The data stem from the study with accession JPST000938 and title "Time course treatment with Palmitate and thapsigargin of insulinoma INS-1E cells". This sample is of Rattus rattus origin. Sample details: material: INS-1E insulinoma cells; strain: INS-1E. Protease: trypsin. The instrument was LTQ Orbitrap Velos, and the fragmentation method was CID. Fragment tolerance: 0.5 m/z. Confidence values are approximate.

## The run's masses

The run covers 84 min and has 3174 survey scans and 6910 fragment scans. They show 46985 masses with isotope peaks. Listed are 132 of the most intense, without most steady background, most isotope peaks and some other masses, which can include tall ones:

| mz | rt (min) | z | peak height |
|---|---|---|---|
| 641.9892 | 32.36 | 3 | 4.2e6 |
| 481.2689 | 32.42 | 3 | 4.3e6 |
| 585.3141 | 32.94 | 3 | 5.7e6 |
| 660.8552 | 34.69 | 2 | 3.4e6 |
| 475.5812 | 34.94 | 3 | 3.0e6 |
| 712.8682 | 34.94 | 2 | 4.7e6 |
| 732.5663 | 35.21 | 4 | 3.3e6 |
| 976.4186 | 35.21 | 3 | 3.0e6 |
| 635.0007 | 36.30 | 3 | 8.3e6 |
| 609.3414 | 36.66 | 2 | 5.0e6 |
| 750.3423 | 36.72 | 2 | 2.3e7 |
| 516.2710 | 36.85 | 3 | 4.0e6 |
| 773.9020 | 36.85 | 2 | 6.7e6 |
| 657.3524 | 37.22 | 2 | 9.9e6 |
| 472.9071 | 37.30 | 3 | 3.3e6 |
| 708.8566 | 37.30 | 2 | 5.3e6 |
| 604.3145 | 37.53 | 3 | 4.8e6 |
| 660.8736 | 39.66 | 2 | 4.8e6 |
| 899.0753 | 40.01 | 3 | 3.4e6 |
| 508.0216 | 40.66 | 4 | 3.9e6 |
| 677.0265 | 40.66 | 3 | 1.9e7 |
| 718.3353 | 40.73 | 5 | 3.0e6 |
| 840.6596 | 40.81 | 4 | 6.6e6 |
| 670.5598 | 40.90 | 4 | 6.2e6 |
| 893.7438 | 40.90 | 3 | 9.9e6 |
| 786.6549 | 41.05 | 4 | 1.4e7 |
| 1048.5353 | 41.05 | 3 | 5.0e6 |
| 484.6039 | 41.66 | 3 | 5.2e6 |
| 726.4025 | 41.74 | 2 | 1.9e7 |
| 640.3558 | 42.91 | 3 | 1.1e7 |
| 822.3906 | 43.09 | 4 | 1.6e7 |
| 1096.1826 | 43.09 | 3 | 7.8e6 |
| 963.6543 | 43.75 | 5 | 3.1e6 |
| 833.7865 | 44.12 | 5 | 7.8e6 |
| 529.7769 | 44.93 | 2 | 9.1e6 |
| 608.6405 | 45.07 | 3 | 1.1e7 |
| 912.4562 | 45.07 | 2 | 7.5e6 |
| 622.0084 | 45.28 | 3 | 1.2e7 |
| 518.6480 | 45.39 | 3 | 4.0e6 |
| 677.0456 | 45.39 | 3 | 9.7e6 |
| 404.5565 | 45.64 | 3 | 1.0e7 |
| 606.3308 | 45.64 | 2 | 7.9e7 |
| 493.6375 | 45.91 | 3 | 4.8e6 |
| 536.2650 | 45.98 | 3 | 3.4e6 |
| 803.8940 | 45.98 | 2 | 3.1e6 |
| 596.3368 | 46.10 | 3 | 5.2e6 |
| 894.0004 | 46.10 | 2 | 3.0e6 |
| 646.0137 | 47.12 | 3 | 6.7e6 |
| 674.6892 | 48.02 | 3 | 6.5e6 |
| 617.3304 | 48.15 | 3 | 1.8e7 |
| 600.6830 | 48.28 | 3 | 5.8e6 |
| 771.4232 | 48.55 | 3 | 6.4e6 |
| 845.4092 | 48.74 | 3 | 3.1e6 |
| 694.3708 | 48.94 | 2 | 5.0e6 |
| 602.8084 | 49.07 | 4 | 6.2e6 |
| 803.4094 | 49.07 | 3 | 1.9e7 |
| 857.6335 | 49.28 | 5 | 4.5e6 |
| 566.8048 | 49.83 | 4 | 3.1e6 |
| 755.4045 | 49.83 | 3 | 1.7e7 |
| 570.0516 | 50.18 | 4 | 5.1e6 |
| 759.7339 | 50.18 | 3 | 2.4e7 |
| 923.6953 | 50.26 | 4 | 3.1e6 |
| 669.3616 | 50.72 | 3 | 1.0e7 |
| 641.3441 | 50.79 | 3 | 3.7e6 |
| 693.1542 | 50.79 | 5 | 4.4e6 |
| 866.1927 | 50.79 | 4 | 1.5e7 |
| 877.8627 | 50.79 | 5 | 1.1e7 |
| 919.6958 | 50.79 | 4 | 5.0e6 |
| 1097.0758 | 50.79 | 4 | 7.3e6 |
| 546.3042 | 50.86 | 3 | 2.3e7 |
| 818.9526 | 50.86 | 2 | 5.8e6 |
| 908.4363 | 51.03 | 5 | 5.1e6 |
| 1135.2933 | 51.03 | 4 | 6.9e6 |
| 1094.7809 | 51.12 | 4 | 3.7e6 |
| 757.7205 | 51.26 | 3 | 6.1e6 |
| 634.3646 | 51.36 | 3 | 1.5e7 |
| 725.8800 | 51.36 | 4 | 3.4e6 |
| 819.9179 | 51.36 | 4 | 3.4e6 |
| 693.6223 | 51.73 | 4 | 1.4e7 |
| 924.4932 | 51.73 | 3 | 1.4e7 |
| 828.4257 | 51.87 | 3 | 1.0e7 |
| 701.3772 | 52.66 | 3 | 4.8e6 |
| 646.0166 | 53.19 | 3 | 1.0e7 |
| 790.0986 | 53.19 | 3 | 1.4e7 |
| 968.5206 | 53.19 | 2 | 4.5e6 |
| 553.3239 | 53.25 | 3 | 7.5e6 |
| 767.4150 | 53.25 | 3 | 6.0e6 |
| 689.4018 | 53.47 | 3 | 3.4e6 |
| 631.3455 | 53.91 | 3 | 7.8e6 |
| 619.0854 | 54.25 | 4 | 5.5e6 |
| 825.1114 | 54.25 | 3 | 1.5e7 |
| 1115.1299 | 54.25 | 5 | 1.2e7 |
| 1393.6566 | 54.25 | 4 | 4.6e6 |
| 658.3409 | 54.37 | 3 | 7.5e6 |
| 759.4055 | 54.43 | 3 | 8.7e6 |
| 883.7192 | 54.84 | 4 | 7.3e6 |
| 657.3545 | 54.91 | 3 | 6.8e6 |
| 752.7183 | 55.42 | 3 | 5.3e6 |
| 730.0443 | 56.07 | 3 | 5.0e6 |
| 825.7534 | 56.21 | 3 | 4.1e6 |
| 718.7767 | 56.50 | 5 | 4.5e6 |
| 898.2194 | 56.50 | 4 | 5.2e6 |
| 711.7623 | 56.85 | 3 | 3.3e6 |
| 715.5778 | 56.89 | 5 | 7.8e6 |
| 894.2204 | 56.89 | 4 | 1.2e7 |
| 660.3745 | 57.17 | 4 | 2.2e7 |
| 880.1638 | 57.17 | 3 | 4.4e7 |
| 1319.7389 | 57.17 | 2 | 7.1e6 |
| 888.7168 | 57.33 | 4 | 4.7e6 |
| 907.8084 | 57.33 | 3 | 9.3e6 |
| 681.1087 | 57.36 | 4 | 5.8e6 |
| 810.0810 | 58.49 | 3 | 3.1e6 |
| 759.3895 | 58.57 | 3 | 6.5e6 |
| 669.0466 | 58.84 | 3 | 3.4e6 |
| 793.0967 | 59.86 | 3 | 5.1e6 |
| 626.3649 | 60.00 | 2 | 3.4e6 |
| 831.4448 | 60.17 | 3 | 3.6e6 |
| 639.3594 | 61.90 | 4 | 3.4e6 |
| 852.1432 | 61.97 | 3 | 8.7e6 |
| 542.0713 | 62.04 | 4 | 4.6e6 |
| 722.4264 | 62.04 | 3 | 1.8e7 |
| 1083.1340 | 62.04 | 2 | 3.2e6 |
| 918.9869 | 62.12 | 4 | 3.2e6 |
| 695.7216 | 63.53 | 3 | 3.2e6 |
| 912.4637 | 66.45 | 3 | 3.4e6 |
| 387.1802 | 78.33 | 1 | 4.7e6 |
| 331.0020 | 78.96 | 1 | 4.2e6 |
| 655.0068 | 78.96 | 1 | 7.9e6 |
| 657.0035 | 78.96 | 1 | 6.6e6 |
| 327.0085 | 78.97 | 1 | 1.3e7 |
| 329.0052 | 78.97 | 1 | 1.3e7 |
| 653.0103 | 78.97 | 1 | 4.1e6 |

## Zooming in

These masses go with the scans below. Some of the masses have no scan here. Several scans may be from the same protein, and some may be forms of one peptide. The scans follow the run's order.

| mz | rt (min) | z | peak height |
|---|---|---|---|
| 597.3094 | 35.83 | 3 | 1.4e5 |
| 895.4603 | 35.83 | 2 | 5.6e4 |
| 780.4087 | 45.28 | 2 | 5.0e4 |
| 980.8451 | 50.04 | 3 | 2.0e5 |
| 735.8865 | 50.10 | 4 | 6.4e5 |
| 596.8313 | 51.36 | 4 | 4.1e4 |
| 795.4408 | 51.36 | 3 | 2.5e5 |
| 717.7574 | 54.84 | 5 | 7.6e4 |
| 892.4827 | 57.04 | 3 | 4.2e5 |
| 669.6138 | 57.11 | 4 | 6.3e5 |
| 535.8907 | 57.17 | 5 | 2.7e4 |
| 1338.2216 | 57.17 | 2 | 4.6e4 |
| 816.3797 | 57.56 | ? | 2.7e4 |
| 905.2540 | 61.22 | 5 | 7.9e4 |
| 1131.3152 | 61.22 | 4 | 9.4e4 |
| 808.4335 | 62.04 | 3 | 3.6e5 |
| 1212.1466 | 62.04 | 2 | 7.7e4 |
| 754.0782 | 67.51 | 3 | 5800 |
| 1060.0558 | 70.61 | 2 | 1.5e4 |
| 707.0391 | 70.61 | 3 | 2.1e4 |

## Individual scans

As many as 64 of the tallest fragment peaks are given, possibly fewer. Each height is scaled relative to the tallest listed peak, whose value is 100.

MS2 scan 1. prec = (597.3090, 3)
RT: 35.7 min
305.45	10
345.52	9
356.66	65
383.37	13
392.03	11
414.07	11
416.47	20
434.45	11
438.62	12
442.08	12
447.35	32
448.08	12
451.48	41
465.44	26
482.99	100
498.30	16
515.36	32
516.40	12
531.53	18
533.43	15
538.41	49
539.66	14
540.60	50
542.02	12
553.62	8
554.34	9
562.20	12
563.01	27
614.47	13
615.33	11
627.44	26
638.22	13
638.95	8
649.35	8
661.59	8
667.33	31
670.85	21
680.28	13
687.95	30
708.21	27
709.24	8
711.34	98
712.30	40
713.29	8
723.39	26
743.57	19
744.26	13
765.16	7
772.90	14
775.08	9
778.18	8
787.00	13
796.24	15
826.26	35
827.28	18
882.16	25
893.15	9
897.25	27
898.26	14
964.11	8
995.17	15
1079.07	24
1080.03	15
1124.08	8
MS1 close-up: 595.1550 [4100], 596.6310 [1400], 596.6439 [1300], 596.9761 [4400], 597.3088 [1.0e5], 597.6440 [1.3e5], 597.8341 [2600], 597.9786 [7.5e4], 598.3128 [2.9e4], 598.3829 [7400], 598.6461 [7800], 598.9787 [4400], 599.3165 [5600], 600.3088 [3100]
Labelled peaks: y7++ at 356.66, y8++ at 414.07, b5++ at 447.35, y5+ at 515.36, y5+ M+1 at 516.40, b7++ at 540.60, y11++ at 542.02, b2-H2O+ at 562.20, y6+ at 614.47, b9++ at 638.22, a3+ at 680.28, b10++ at 687.95, b3+ at 708.21, b3+ M+1 at 709.24, y7+ at 711.34, y7+ M+1 at 712.30, b11++ at 723.39, b4+ at 765.16, b12++ at 772.90, y8+ at 826.26, y8+ M+1 at 827.28, b5+ at 893.15, y9+ at 897.25, y9+ M+1 at 898.26, b6+ at 964.11
Matches: {"[iTRAQ8plex]-C[Carbamidomethyl]DQGQADPVVAVAR": 0.99}
Protein: Huntingtin (Htt, G3V9P7, Rattus norvegicus)

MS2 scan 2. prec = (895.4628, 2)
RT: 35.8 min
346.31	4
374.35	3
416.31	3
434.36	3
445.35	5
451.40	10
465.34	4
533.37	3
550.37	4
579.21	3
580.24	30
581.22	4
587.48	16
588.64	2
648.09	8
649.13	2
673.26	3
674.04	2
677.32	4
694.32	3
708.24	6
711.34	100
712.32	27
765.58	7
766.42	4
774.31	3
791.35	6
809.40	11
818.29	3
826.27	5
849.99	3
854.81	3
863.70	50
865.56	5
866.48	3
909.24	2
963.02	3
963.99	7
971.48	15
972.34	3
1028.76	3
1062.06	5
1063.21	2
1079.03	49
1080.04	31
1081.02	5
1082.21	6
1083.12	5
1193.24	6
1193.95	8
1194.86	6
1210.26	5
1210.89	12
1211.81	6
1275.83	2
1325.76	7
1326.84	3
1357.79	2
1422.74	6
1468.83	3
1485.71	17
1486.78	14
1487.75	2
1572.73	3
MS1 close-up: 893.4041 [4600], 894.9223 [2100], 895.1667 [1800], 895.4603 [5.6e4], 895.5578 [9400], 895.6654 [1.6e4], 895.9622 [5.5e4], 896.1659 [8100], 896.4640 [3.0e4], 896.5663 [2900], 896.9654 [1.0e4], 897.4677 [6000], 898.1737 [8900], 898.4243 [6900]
The same neutral mass as scan 1, at another charge and at about the same time. The peaks in common include that scan's b3+, y7+ and y8+.
Labelled peaks: y4+ at 416.31, b1+ at 465.34, b2+ at 580.24, b2+ M+1 at 581.22, y7-NH3+ at 694.32, b3+ at 708.24, y7+ at 711.34, y7+ M+1 at 712.32, y8-NH3+ at 809.40, y8+ at 826.27, y12+ at 1210.89, y12+ M+1 at 1211.81, y13+ at 1325.76, y13+ M+1 at 1326.84
Matches: {"[iTRAQ8plex]-C[Carbamidomethyl]DQGQADPVVAVAR": 0.99}
Protein: Huntingtin (Htt, G3V9P7, Rattus norvegicus)

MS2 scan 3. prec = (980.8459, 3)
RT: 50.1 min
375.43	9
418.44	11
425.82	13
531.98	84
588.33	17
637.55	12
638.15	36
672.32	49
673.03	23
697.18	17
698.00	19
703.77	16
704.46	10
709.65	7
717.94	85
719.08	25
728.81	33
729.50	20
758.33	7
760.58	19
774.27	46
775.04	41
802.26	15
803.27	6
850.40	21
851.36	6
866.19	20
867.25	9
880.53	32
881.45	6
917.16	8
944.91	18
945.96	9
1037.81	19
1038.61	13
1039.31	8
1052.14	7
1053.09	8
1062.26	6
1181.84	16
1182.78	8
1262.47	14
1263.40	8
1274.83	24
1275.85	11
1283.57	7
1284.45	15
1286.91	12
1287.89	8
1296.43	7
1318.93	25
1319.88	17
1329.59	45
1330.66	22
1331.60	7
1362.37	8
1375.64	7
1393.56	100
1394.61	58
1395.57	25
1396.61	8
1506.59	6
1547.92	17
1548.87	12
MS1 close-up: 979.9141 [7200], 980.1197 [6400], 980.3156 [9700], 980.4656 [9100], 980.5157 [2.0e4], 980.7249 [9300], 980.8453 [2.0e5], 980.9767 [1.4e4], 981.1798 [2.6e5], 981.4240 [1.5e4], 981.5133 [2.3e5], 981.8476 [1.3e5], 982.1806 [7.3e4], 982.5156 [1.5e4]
Labelled peaks: b2++ at 425.82, b4++ at 531.98, b5++ at 588.33, b6++ at 638.15, y13++ at 697.18, b7++ at 717.94, b8++ at 774.27, b2+ at 850.40, b2+ M+1 at 851.36, y8+ at 866.19, y8+ M+1 at 867.25, b10++ at 880.53, b11++ at 944.91, b13++ at 1037.81, y10+ at 1052.14, y20++ at 1262.47, b6+ or b18-H2O++ at 1274.83, b18++ at 1283.57, y12+ at 1296.43, y13+ at 1393.56, y13+ M+1 at 1394.61, y14+ at 1506.59, b8+ at 1547.92, b8+ M+1 at 1548.87
Matches: {"[iTRAQ8plex]-LK[iTRAQ8plex]PDIVC[Carbamidomethyl]IPDEADM[Oxidation]GTADSLR": 0.99}
Protein: Translation initiation factor eIF2B subunit gamma (Eif2b3, P70541, Rattus norvegicus)

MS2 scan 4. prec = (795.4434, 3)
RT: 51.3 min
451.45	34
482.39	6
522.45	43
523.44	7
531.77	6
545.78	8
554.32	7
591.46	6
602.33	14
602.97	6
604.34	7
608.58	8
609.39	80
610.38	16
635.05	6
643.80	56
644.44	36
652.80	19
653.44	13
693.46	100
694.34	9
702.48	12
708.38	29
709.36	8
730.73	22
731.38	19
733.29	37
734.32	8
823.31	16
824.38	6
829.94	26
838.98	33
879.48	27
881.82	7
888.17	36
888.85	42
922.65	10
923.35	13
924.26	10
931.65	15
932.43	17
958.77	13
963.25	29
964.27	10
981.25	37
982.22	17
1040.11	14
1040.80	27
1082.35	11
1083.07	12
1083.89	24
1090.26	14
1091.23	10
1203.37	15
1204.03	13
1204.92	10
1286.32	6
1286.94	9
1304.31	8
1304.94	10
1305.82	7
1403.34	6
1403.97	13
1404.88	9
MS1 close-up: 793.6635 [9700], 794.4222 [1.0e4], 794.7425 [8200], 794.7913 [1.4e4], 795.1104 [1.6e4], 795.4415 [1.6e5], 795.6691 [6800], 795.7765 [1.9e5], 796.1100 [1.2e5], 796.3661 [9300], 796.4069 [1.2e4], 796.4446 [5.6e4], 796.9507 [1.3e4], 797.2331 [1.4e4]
Labelled peaks: y1+ at 451.45, y2+ at 522.45, y2+ M+1 at 523.44, y8-H2O++ at 531.77, b8++ at 602.33, b3+ at 604.34, y3+ at 609.39, y3+ M+1 at 610.38, b9-H2O++ at 643.80, b9++ at 652.80, b10-H2O++ at 693.46, b10++ at 702.48, y4+ at 708.38, y4+ M+1 at 709.36, b11++ at 730.73, b4+ at 733.29, b4+ M+1 at 734.32, y5+ at 823.31, y5+ M+1 at 824.38, b13-H2O++ at 829.94, b13++ at 838.98, b14-H2O++ at 879.48, y14-H2O++ at 881.82, b14++ at 888.85, b15++ at 932.43, y7+ at 981.25, y7+ M+1 at 982.22
Matches: {"[iTRAQ8plex]-ALDEPPYLTVGTDVSAK[iTRAQ8plex]": 0.99}
Protein: AT-rich interactive domain-containing protein 4B (Arid4b, Q9JKB5, Rattus norvegicus)

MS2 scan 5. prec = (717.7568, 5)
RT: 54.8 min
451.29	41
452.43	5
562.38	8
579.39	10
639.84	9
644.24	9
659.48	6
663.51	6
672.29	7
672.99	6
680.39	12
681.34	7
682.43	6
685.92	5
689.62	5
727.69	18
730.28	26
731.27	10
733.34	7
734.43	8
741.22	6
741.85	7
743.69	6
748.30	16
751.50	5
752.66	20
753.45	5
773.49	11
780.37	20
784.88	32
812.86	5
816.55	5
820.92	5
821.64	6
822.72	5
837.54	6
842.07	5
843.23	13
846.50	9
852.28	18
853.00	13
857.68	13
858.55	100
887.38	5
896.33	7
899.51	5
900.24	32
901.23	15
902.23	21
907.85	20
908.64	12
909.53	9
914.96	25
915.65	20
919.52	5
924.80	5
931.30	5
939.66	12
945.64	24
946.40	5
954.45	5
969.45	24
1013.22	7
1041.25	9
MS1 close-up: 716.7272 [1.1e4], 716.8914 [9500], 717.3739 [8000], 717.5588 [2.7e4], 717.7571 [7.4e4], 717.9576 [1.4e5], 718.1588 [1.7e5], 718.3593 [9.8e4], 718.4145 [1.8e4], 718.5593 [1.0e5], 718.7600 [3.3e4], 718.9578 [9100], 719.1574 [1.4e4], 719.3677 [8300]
Labelled peaks: no assignments
Matches: no reliable match

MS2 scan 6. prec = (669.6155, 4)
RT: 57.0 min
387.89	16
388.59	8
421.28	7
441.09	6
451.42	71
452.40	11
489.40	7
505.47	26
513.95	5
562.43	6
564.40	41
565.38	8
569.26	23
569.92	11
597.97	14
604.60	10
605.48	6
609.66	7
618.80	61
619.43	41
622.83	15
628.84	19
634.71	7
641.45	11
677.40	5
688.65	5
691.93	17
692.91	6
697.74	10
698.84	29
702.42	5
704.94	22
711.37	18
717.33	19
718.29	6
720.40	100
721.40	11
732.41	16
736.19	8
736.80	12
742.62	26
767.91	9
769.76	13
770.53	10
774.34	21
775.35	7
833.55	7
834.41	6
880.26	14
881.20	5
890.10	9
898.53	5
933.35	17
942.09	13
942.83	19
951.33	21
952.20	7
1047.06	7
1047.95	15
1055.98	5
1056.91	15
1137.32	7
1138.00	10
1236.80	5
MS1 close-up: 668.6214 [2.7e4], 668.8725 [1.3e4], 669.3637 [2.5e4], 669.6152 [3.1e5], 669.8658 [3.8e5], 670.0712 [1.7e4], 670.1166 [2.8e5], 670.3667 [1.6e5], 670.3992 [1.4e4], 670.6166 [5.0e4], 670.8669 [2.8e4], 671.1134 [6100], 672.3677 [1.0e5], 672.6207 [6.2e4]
Labelled peaks: y4++ at 387.89, y1+ at 451.42, y1+ M+1 at 452.40, y7++ at 562.43, y2+ at 564.40, y2+ M+1 at 565.38, y8++ at 597.97, b8++ at 618.80, y9++ at 641.45, y3+ at 677.40, y10++ at 691.93, b10++ at 697.74, b4+ at 717.33, b4+ M+1 at 718.29, y11++ at 720.40, b11-H2O++ at 732.41, b12-H2O++ at 767.91, y12++ at 769.76, y4+ at 774.34, y4+ M+1 at 775.35, b5+ at 880.26, b5+ M+1 at 881.20, y14++ at 898.53, b15++ at 951.33, b17++ at 1056.91, b7+ at 1137.32
Matches: {"[iTRAQ8plex]-AIDIYEQVGTSAM[Oxidation]DSPLLK[iTRAQ8plex]": 0.99}
Protein: Alpha-soluble NSF attachment protein (Napa, P54921, Rattus norvegicus)

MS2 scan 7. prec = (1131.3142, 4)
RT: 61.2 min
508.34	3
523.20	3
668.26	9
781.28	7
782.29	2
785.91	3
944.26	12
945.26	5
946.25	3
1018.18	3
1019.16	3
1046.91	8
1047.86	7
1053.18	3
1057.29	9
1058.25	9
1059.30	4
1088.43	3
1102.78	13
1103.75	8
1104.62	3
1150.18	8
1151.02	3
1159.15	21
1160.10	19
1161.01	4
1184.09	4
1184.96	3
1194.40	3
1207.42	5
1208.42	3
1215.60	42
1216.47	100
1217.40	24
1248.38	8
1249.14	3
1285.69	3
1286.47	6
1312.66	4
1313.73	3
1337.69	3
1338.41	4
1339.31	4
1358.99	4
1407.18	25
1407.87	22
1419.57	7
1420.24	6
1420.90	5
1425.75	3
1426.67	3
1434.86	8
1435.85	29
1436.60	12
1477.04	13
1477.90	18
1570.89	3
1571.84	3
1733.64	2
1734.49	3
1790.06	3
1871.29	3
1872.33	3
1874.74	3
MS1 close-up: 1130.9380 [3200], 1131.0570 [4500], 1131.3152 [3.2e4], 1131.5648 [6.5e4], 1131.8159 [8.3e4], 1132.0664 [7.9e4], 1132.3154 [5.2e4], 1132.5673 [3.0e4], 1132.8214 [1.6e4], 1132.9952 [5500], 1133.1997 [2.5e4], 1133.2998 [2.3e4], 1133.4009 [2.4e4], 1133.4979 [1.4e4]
Labelled peaks: y3+ at 668.26, y4+ at 781.28, y4+ M+1 at 782.29, y11++ at 785.91, y5+ at 944.26, y5+ M+1 at 945.26, y15++ at 1046.91, y6+ at 1057.29, b17++ or y26+++ at 1102.78, b18-H2O++ or b18-NH3++ at 1150.18, b18++ at 1159.15, b19++ at 1215.60, b21++ at 1337.69, y21++ at 1338.41, b23++ at 1477.04, b30++ at 1871.29
Matches: {"[iTRAQ8plex]-NM[Oxidation]QEPIALHEM[Oxidation]DTSNGVLLPFYDPDTSIIYLC[Carbamidomethyl]GK[iTRAQ8plex]": 0.90}
Protein: Coronin (Coro1c, A6J220, Rattus norvegicus)

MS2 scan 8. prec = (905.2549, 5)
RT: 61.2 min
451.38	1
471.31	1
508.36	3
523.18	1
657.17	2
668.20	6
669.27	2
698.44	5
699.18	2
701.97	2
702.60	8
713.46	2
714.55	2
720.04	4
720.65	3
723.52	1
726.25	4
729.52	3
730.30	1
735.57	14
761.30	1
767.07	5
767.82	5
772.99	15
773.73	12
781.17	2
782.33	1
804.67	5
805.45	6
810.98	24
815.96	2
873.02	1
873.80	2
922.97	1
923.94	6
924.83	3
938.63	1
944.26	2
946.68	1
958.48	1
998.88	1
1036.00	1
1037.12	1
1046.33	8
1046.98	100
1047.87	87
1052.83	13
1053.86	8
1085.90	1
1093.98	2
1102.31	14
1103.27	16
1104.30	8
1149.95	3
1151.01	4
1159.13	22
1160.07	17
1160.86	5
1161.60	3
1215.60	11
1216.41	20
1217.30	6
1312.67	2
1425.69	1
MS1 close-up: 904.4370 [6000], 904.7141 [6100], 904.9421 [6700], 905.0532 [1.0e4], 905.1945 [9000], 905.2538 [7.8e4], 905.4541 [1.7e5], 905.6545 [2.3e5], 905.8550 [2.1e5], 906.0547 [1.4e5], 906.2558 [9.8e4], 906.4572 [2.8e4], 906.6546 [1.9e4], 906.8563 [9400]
The same neutral mass as scan 7, at another charge and at about the same time. The peaks in common include that scan's b18++, b19++, y3+, y4+, y5+ and y15++.
Labelled peaks: y3+ at 668.20, y3+ M+1 at 669.27, y4+ at 781.17, y4+ M+1 at 782.33, b11++ at 815.96, b13++ at 923.94, y5+ at 944.26, y15++ at 1046.98, b16++ at 1052.83, b17++ at 1102.31, y16++ at 1103.27, b18-H2O++ at 1149.95, b18++ at 1159.13, b19++ at 1215.60
Matches: {"[iTRAQ8plex]-NM[Oxidation]QEPIALHEM[Oxidation]DTSNGVLLPFYDPDTSIIYLC[Carbamidomethyl]GK[iTRAQ8plex]": 0.90}
Protein: Coronin (Coro1c, A6J220, Rattus norvegicus)

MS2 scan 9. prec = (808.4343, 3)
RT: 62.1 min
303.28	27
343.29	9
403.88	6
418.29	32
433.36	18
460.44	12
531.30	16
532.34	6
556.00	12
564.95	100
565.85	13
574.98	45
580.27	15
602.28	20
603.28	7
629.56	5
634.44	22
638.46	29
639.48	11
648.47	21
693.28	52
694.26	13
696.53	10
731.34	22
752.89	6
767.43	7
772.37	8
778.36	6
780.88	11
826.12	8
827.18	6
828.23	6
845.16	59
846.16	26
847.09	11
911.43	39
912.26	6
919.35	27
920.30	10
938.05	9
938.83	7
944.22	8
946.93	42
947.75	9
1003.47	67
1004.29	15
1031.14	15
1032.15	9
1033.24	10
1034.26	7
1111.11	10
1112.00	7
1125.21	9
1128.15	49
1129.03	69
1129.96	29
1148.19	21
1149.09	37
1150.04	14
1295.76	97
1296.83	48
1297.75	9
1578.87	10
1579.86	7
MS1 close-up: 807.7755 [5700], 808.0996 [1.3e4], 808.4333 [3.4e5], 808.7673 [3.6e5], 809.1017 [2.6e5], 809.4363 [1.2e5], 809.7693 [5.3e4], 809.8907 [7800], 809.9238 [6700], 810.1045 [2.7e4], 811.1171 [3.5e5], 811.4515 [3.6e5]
Labelled peaks: y2+ at 303.28, b4++ at 403.88, y3+ at 418.29, b1+ at 433.36, b5++ at 460.44, y4+ at 531.30, y4+ M+1 at 532.34, y10-H2O++ at 556.00, y10++ at 564.95, b7++ at 574.98, b2+ at 580.27, y5+ at 602.28, y5+ M+1 at 603.28, y11++ at 638.46, b8++ at 648.47, b3+ at 693.28, b3+ M+1 at 694.26, y6+ at 731.34, y13++ at 752.89, a4+ at 778.36, b11-H2O++ at 780.88, y7+ at 845.16, y7+ M+1 at 846.16, b13++ at 911.43, b5+ at 919.35, b5+ M+1 at 920.30, b14-H2O++ at 938.05, b14++ at 946.93, b15++ at 1003.47, b17++ at 1125.21, b8+ at 1295.76, b8+ M+1 at 1296.83, b11+ at 1578.87, b11+ M+1 at 1579.86
Matches: {"[iTRAQ8plex]-QFLILNDFPSVNEAIDQR": 0.99}
Protein: Mediator of RNA polymerase II transcription subunit 22 (Med22, A0JPN6, Rattus norvegicus)

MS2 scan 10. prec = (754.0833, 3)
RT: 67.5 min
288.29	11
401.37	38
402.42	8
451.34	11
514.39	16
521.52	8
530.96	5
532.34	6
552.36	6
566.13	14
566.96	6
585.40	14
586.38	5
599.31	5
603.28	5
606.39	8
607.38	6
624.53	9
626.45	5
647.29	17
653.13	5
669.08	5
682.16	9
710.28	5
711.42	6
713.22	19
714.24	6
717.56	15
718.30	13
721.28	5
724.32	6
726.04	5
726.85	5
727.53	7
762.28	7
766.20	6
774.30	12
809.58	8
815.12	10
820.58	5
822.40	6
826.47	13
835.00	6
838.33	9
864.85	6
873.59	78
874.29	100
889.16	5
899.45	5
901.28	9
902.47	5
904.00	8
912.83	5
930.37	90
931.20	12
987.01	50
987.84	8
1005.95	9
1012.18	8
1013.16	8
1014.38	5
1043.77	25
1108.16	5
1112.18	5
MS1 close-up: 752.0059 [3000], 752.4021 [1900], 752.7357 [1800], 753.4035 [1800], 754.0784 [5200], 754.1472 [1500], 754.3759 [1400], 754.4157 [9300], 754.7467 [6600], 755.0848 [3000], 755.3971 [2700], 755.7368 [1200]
Labelled peaks: y2+ at 288.29, y3+ at 401.37, y3+ M+1 at 402.42, y4+ at 514.39, b2+ at 532.34, y5+ at 585.40, y5+ M+1 at 586.38, b3+ at 647.29, b10++ at 682.16, y6+ at 713.22, y6+ M+1 at 714.24, b11++ at 718.30, b12++ at 774.30, y7-NH3+ at 809.58, y7+ at 826.47, b13++ at 838.33, b14++ at 874.29, b15++ at 930.37, b16++ at 987.01, b17++ at 1043.77
Matches: {"[iTRAQ8plex]-NLDPC[Carbamidomethyl]SSAVDALQALLLR": 0.90}
Protein: Maestro heat-like repeat family member 1 (Mroh1, A0A0G2JV05, Rattus norvegicus)

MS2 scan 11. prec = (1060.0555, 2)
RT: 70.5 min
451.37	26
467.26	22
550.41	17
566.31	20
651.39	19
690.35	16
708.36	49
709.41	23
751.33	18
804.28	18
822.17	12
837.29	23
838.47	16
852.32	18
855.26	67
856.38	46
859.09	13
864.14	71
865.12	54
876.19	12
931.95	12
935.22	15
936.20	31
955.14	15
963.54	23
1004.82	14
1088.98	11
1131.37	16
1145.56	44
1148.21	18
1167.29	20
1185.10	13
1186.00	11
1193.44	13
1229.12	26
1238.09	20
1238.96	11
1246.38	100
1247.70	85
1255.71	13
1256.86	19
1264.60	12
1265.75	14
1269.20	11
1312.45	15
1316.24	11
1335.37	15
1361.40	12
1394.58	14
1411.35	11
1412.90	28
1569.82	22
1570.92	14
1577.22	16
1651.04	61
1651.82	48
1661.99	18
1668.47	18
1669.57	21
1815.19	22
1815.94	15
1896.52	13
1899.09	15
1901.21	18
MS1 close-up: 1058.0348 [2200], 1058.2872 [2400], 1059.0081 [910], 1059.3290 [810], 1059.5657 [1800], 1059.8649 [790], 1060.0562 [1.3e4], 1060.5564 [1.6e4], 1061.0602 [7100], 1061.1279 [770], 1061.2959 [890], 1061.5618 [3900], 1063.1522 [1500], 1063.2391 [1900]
Labelled peaks: y1+ at 451.37, b3+ at 467.26, y2+ at 550.41, b4+ at 566.31, y3+ at 651.39, y4+ at 708.36, y4+ M+1 at 709.41, b6+ at 751.33, y5+ at 855.26, y5+ M+1 at 856.38, b7+ at 864.14, y9+ at 1255.71, b11+ at 1264.60, b12-NH3+ at 1394.58, b14+ at 1569.82, b14+ M+1 at 1570.92, y14+ at 1815.94
Matches: {"[Acetyl]-M[Oxidation]NYVGQLAETVFGTVK[iTRAQ8plex]": 0.99}
Protein: phosphatidate phosphatase (Lpin3, A0A8I6AUU1, Rattus norvegicus)

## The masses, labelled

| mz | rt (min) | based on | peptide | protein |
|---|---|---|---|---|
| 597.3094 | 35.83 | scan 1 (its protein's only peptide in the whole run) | [iTRAQ8plex]-C[Carbamidomethyl]DQGQADPVVAVAR | Htt (rests on one peptide) |
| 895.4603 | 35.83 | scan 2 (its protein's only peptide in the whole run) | [iTRAQ8plex]-C[Carbamidomethyl]DQGQADPVVAVAR | Htt (rests on one peptide) |
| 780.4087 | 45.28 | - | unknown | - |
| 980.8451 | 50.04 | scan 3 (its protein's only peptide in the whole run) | [iTRAQ8plex]-LK[iTRAQ8plex]PDIVC[Carbamidomethyl]IPDEADM[Oxidation]GTADSLR | Eif2b3 (rests on one peptide) |
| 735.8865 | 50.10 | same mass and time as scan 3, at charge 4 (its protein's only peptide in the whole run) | [iTRAQ8plex]-LK[iTRAQ8plex]PDIVC[Carbamidomethyl]IPDEADM[Oxidation]GTADSLR | Eif2b3 (rests on one peptide) |
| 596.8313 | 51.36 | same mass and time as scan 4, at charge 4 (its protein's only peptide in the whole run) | [iTRAQ8plex]-ALDEPPYLTVGTDVSAK[iTRAQ8plex] | Arid4b (rests on one peptide) |
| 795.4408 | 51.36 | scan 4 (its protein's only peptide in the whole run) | [iTRAQ8plex]-ALDEPPYLTVGTDVSAK[iTRAQ8plex] | Arid4b (rests on one peptide) |
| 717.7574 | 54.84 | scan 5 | unknown | - |
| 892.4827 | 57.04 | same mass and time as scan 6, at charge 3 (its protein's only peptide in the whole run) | [iTRAQ8plex]-AIDIYEQVGTSAM[Oxidation]DSPLLK[iTRAQ8plex] | Napa (rests on one peptide) |
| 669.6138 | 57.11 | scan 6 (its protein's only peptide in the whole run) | [iTRAQ8plex]-AIDIYEQVGTSAM[Oxidation]DSPLLK[iTRAQ8plex] | Napa (rests on one peptide) |
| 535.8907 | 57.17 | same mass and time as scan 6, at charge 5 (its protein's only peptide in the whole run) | [iTRAQ8plex]-AIDIYEQVGTSAM[Oxidation]DSPLLK[iTRAQ8plex] | Napa (rests on one peptide) |
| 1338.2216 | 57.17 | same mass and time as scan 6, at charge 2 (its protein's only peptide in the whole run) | [iTRAQ8plex]-AIDIYEQVGTSAM[Oxidation]DSPLLK[iTRAQ8plex] | Napa (rests on one peptide) |
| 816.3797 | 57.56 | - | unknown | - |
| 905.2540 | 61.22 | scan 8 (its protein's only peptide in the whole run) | [iTRAQ8plex]-NM[Oxidation]QEPIALHEM[Oxidation]DTSNGVLLPFYDPDTSIIYLC[Carbamidomethyl]GK[iTRAQ8plex] | Coro1c (rests on one peptide) |
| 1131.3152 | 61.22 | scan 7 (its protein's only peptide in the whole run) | [iTRAQ8plex]-NM[Oxidation]QEPIALHEM[Oxidation]DTSNGVLLPFYDPDTSIIYLC[Carbamidomethyl]GK[iTRAQ8plex] | Coro1c (rests on one peptide) |
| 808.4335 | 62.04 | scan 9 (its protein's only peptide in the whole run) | [iTRAQ8plex]-QFLILNDFPSVNEAIDQR | Med22 (rests on one peptide) |
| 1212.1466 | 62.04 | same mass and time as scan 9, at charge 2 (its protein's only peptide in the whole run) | [iTRAQ8plex]-QFLILNDFPSVNEAIDQR | Med22 (rests on one peptide) |
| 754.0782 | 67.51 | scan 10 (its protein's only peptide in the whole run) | [iTRAQ8plex]-NLDPC[Carbamidomethyl]SSAVDALQALLLR | Mroh1 (rests on one peptide) |
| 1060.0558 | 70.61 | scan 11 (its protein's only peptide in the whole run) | [Acetyl]-M[Oxidation]NYVGQLAETVFGTVK[iTRAQ8plex] | Lpin3 (rests on one peptide) |
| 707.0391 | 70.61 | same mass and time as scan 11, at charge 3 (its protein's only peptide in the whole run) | [Acetyl]-M[Oxidation]NYVGQLAETVFGTVK[iTRAQ8plex] | Lpin3 (rests on one peptide) |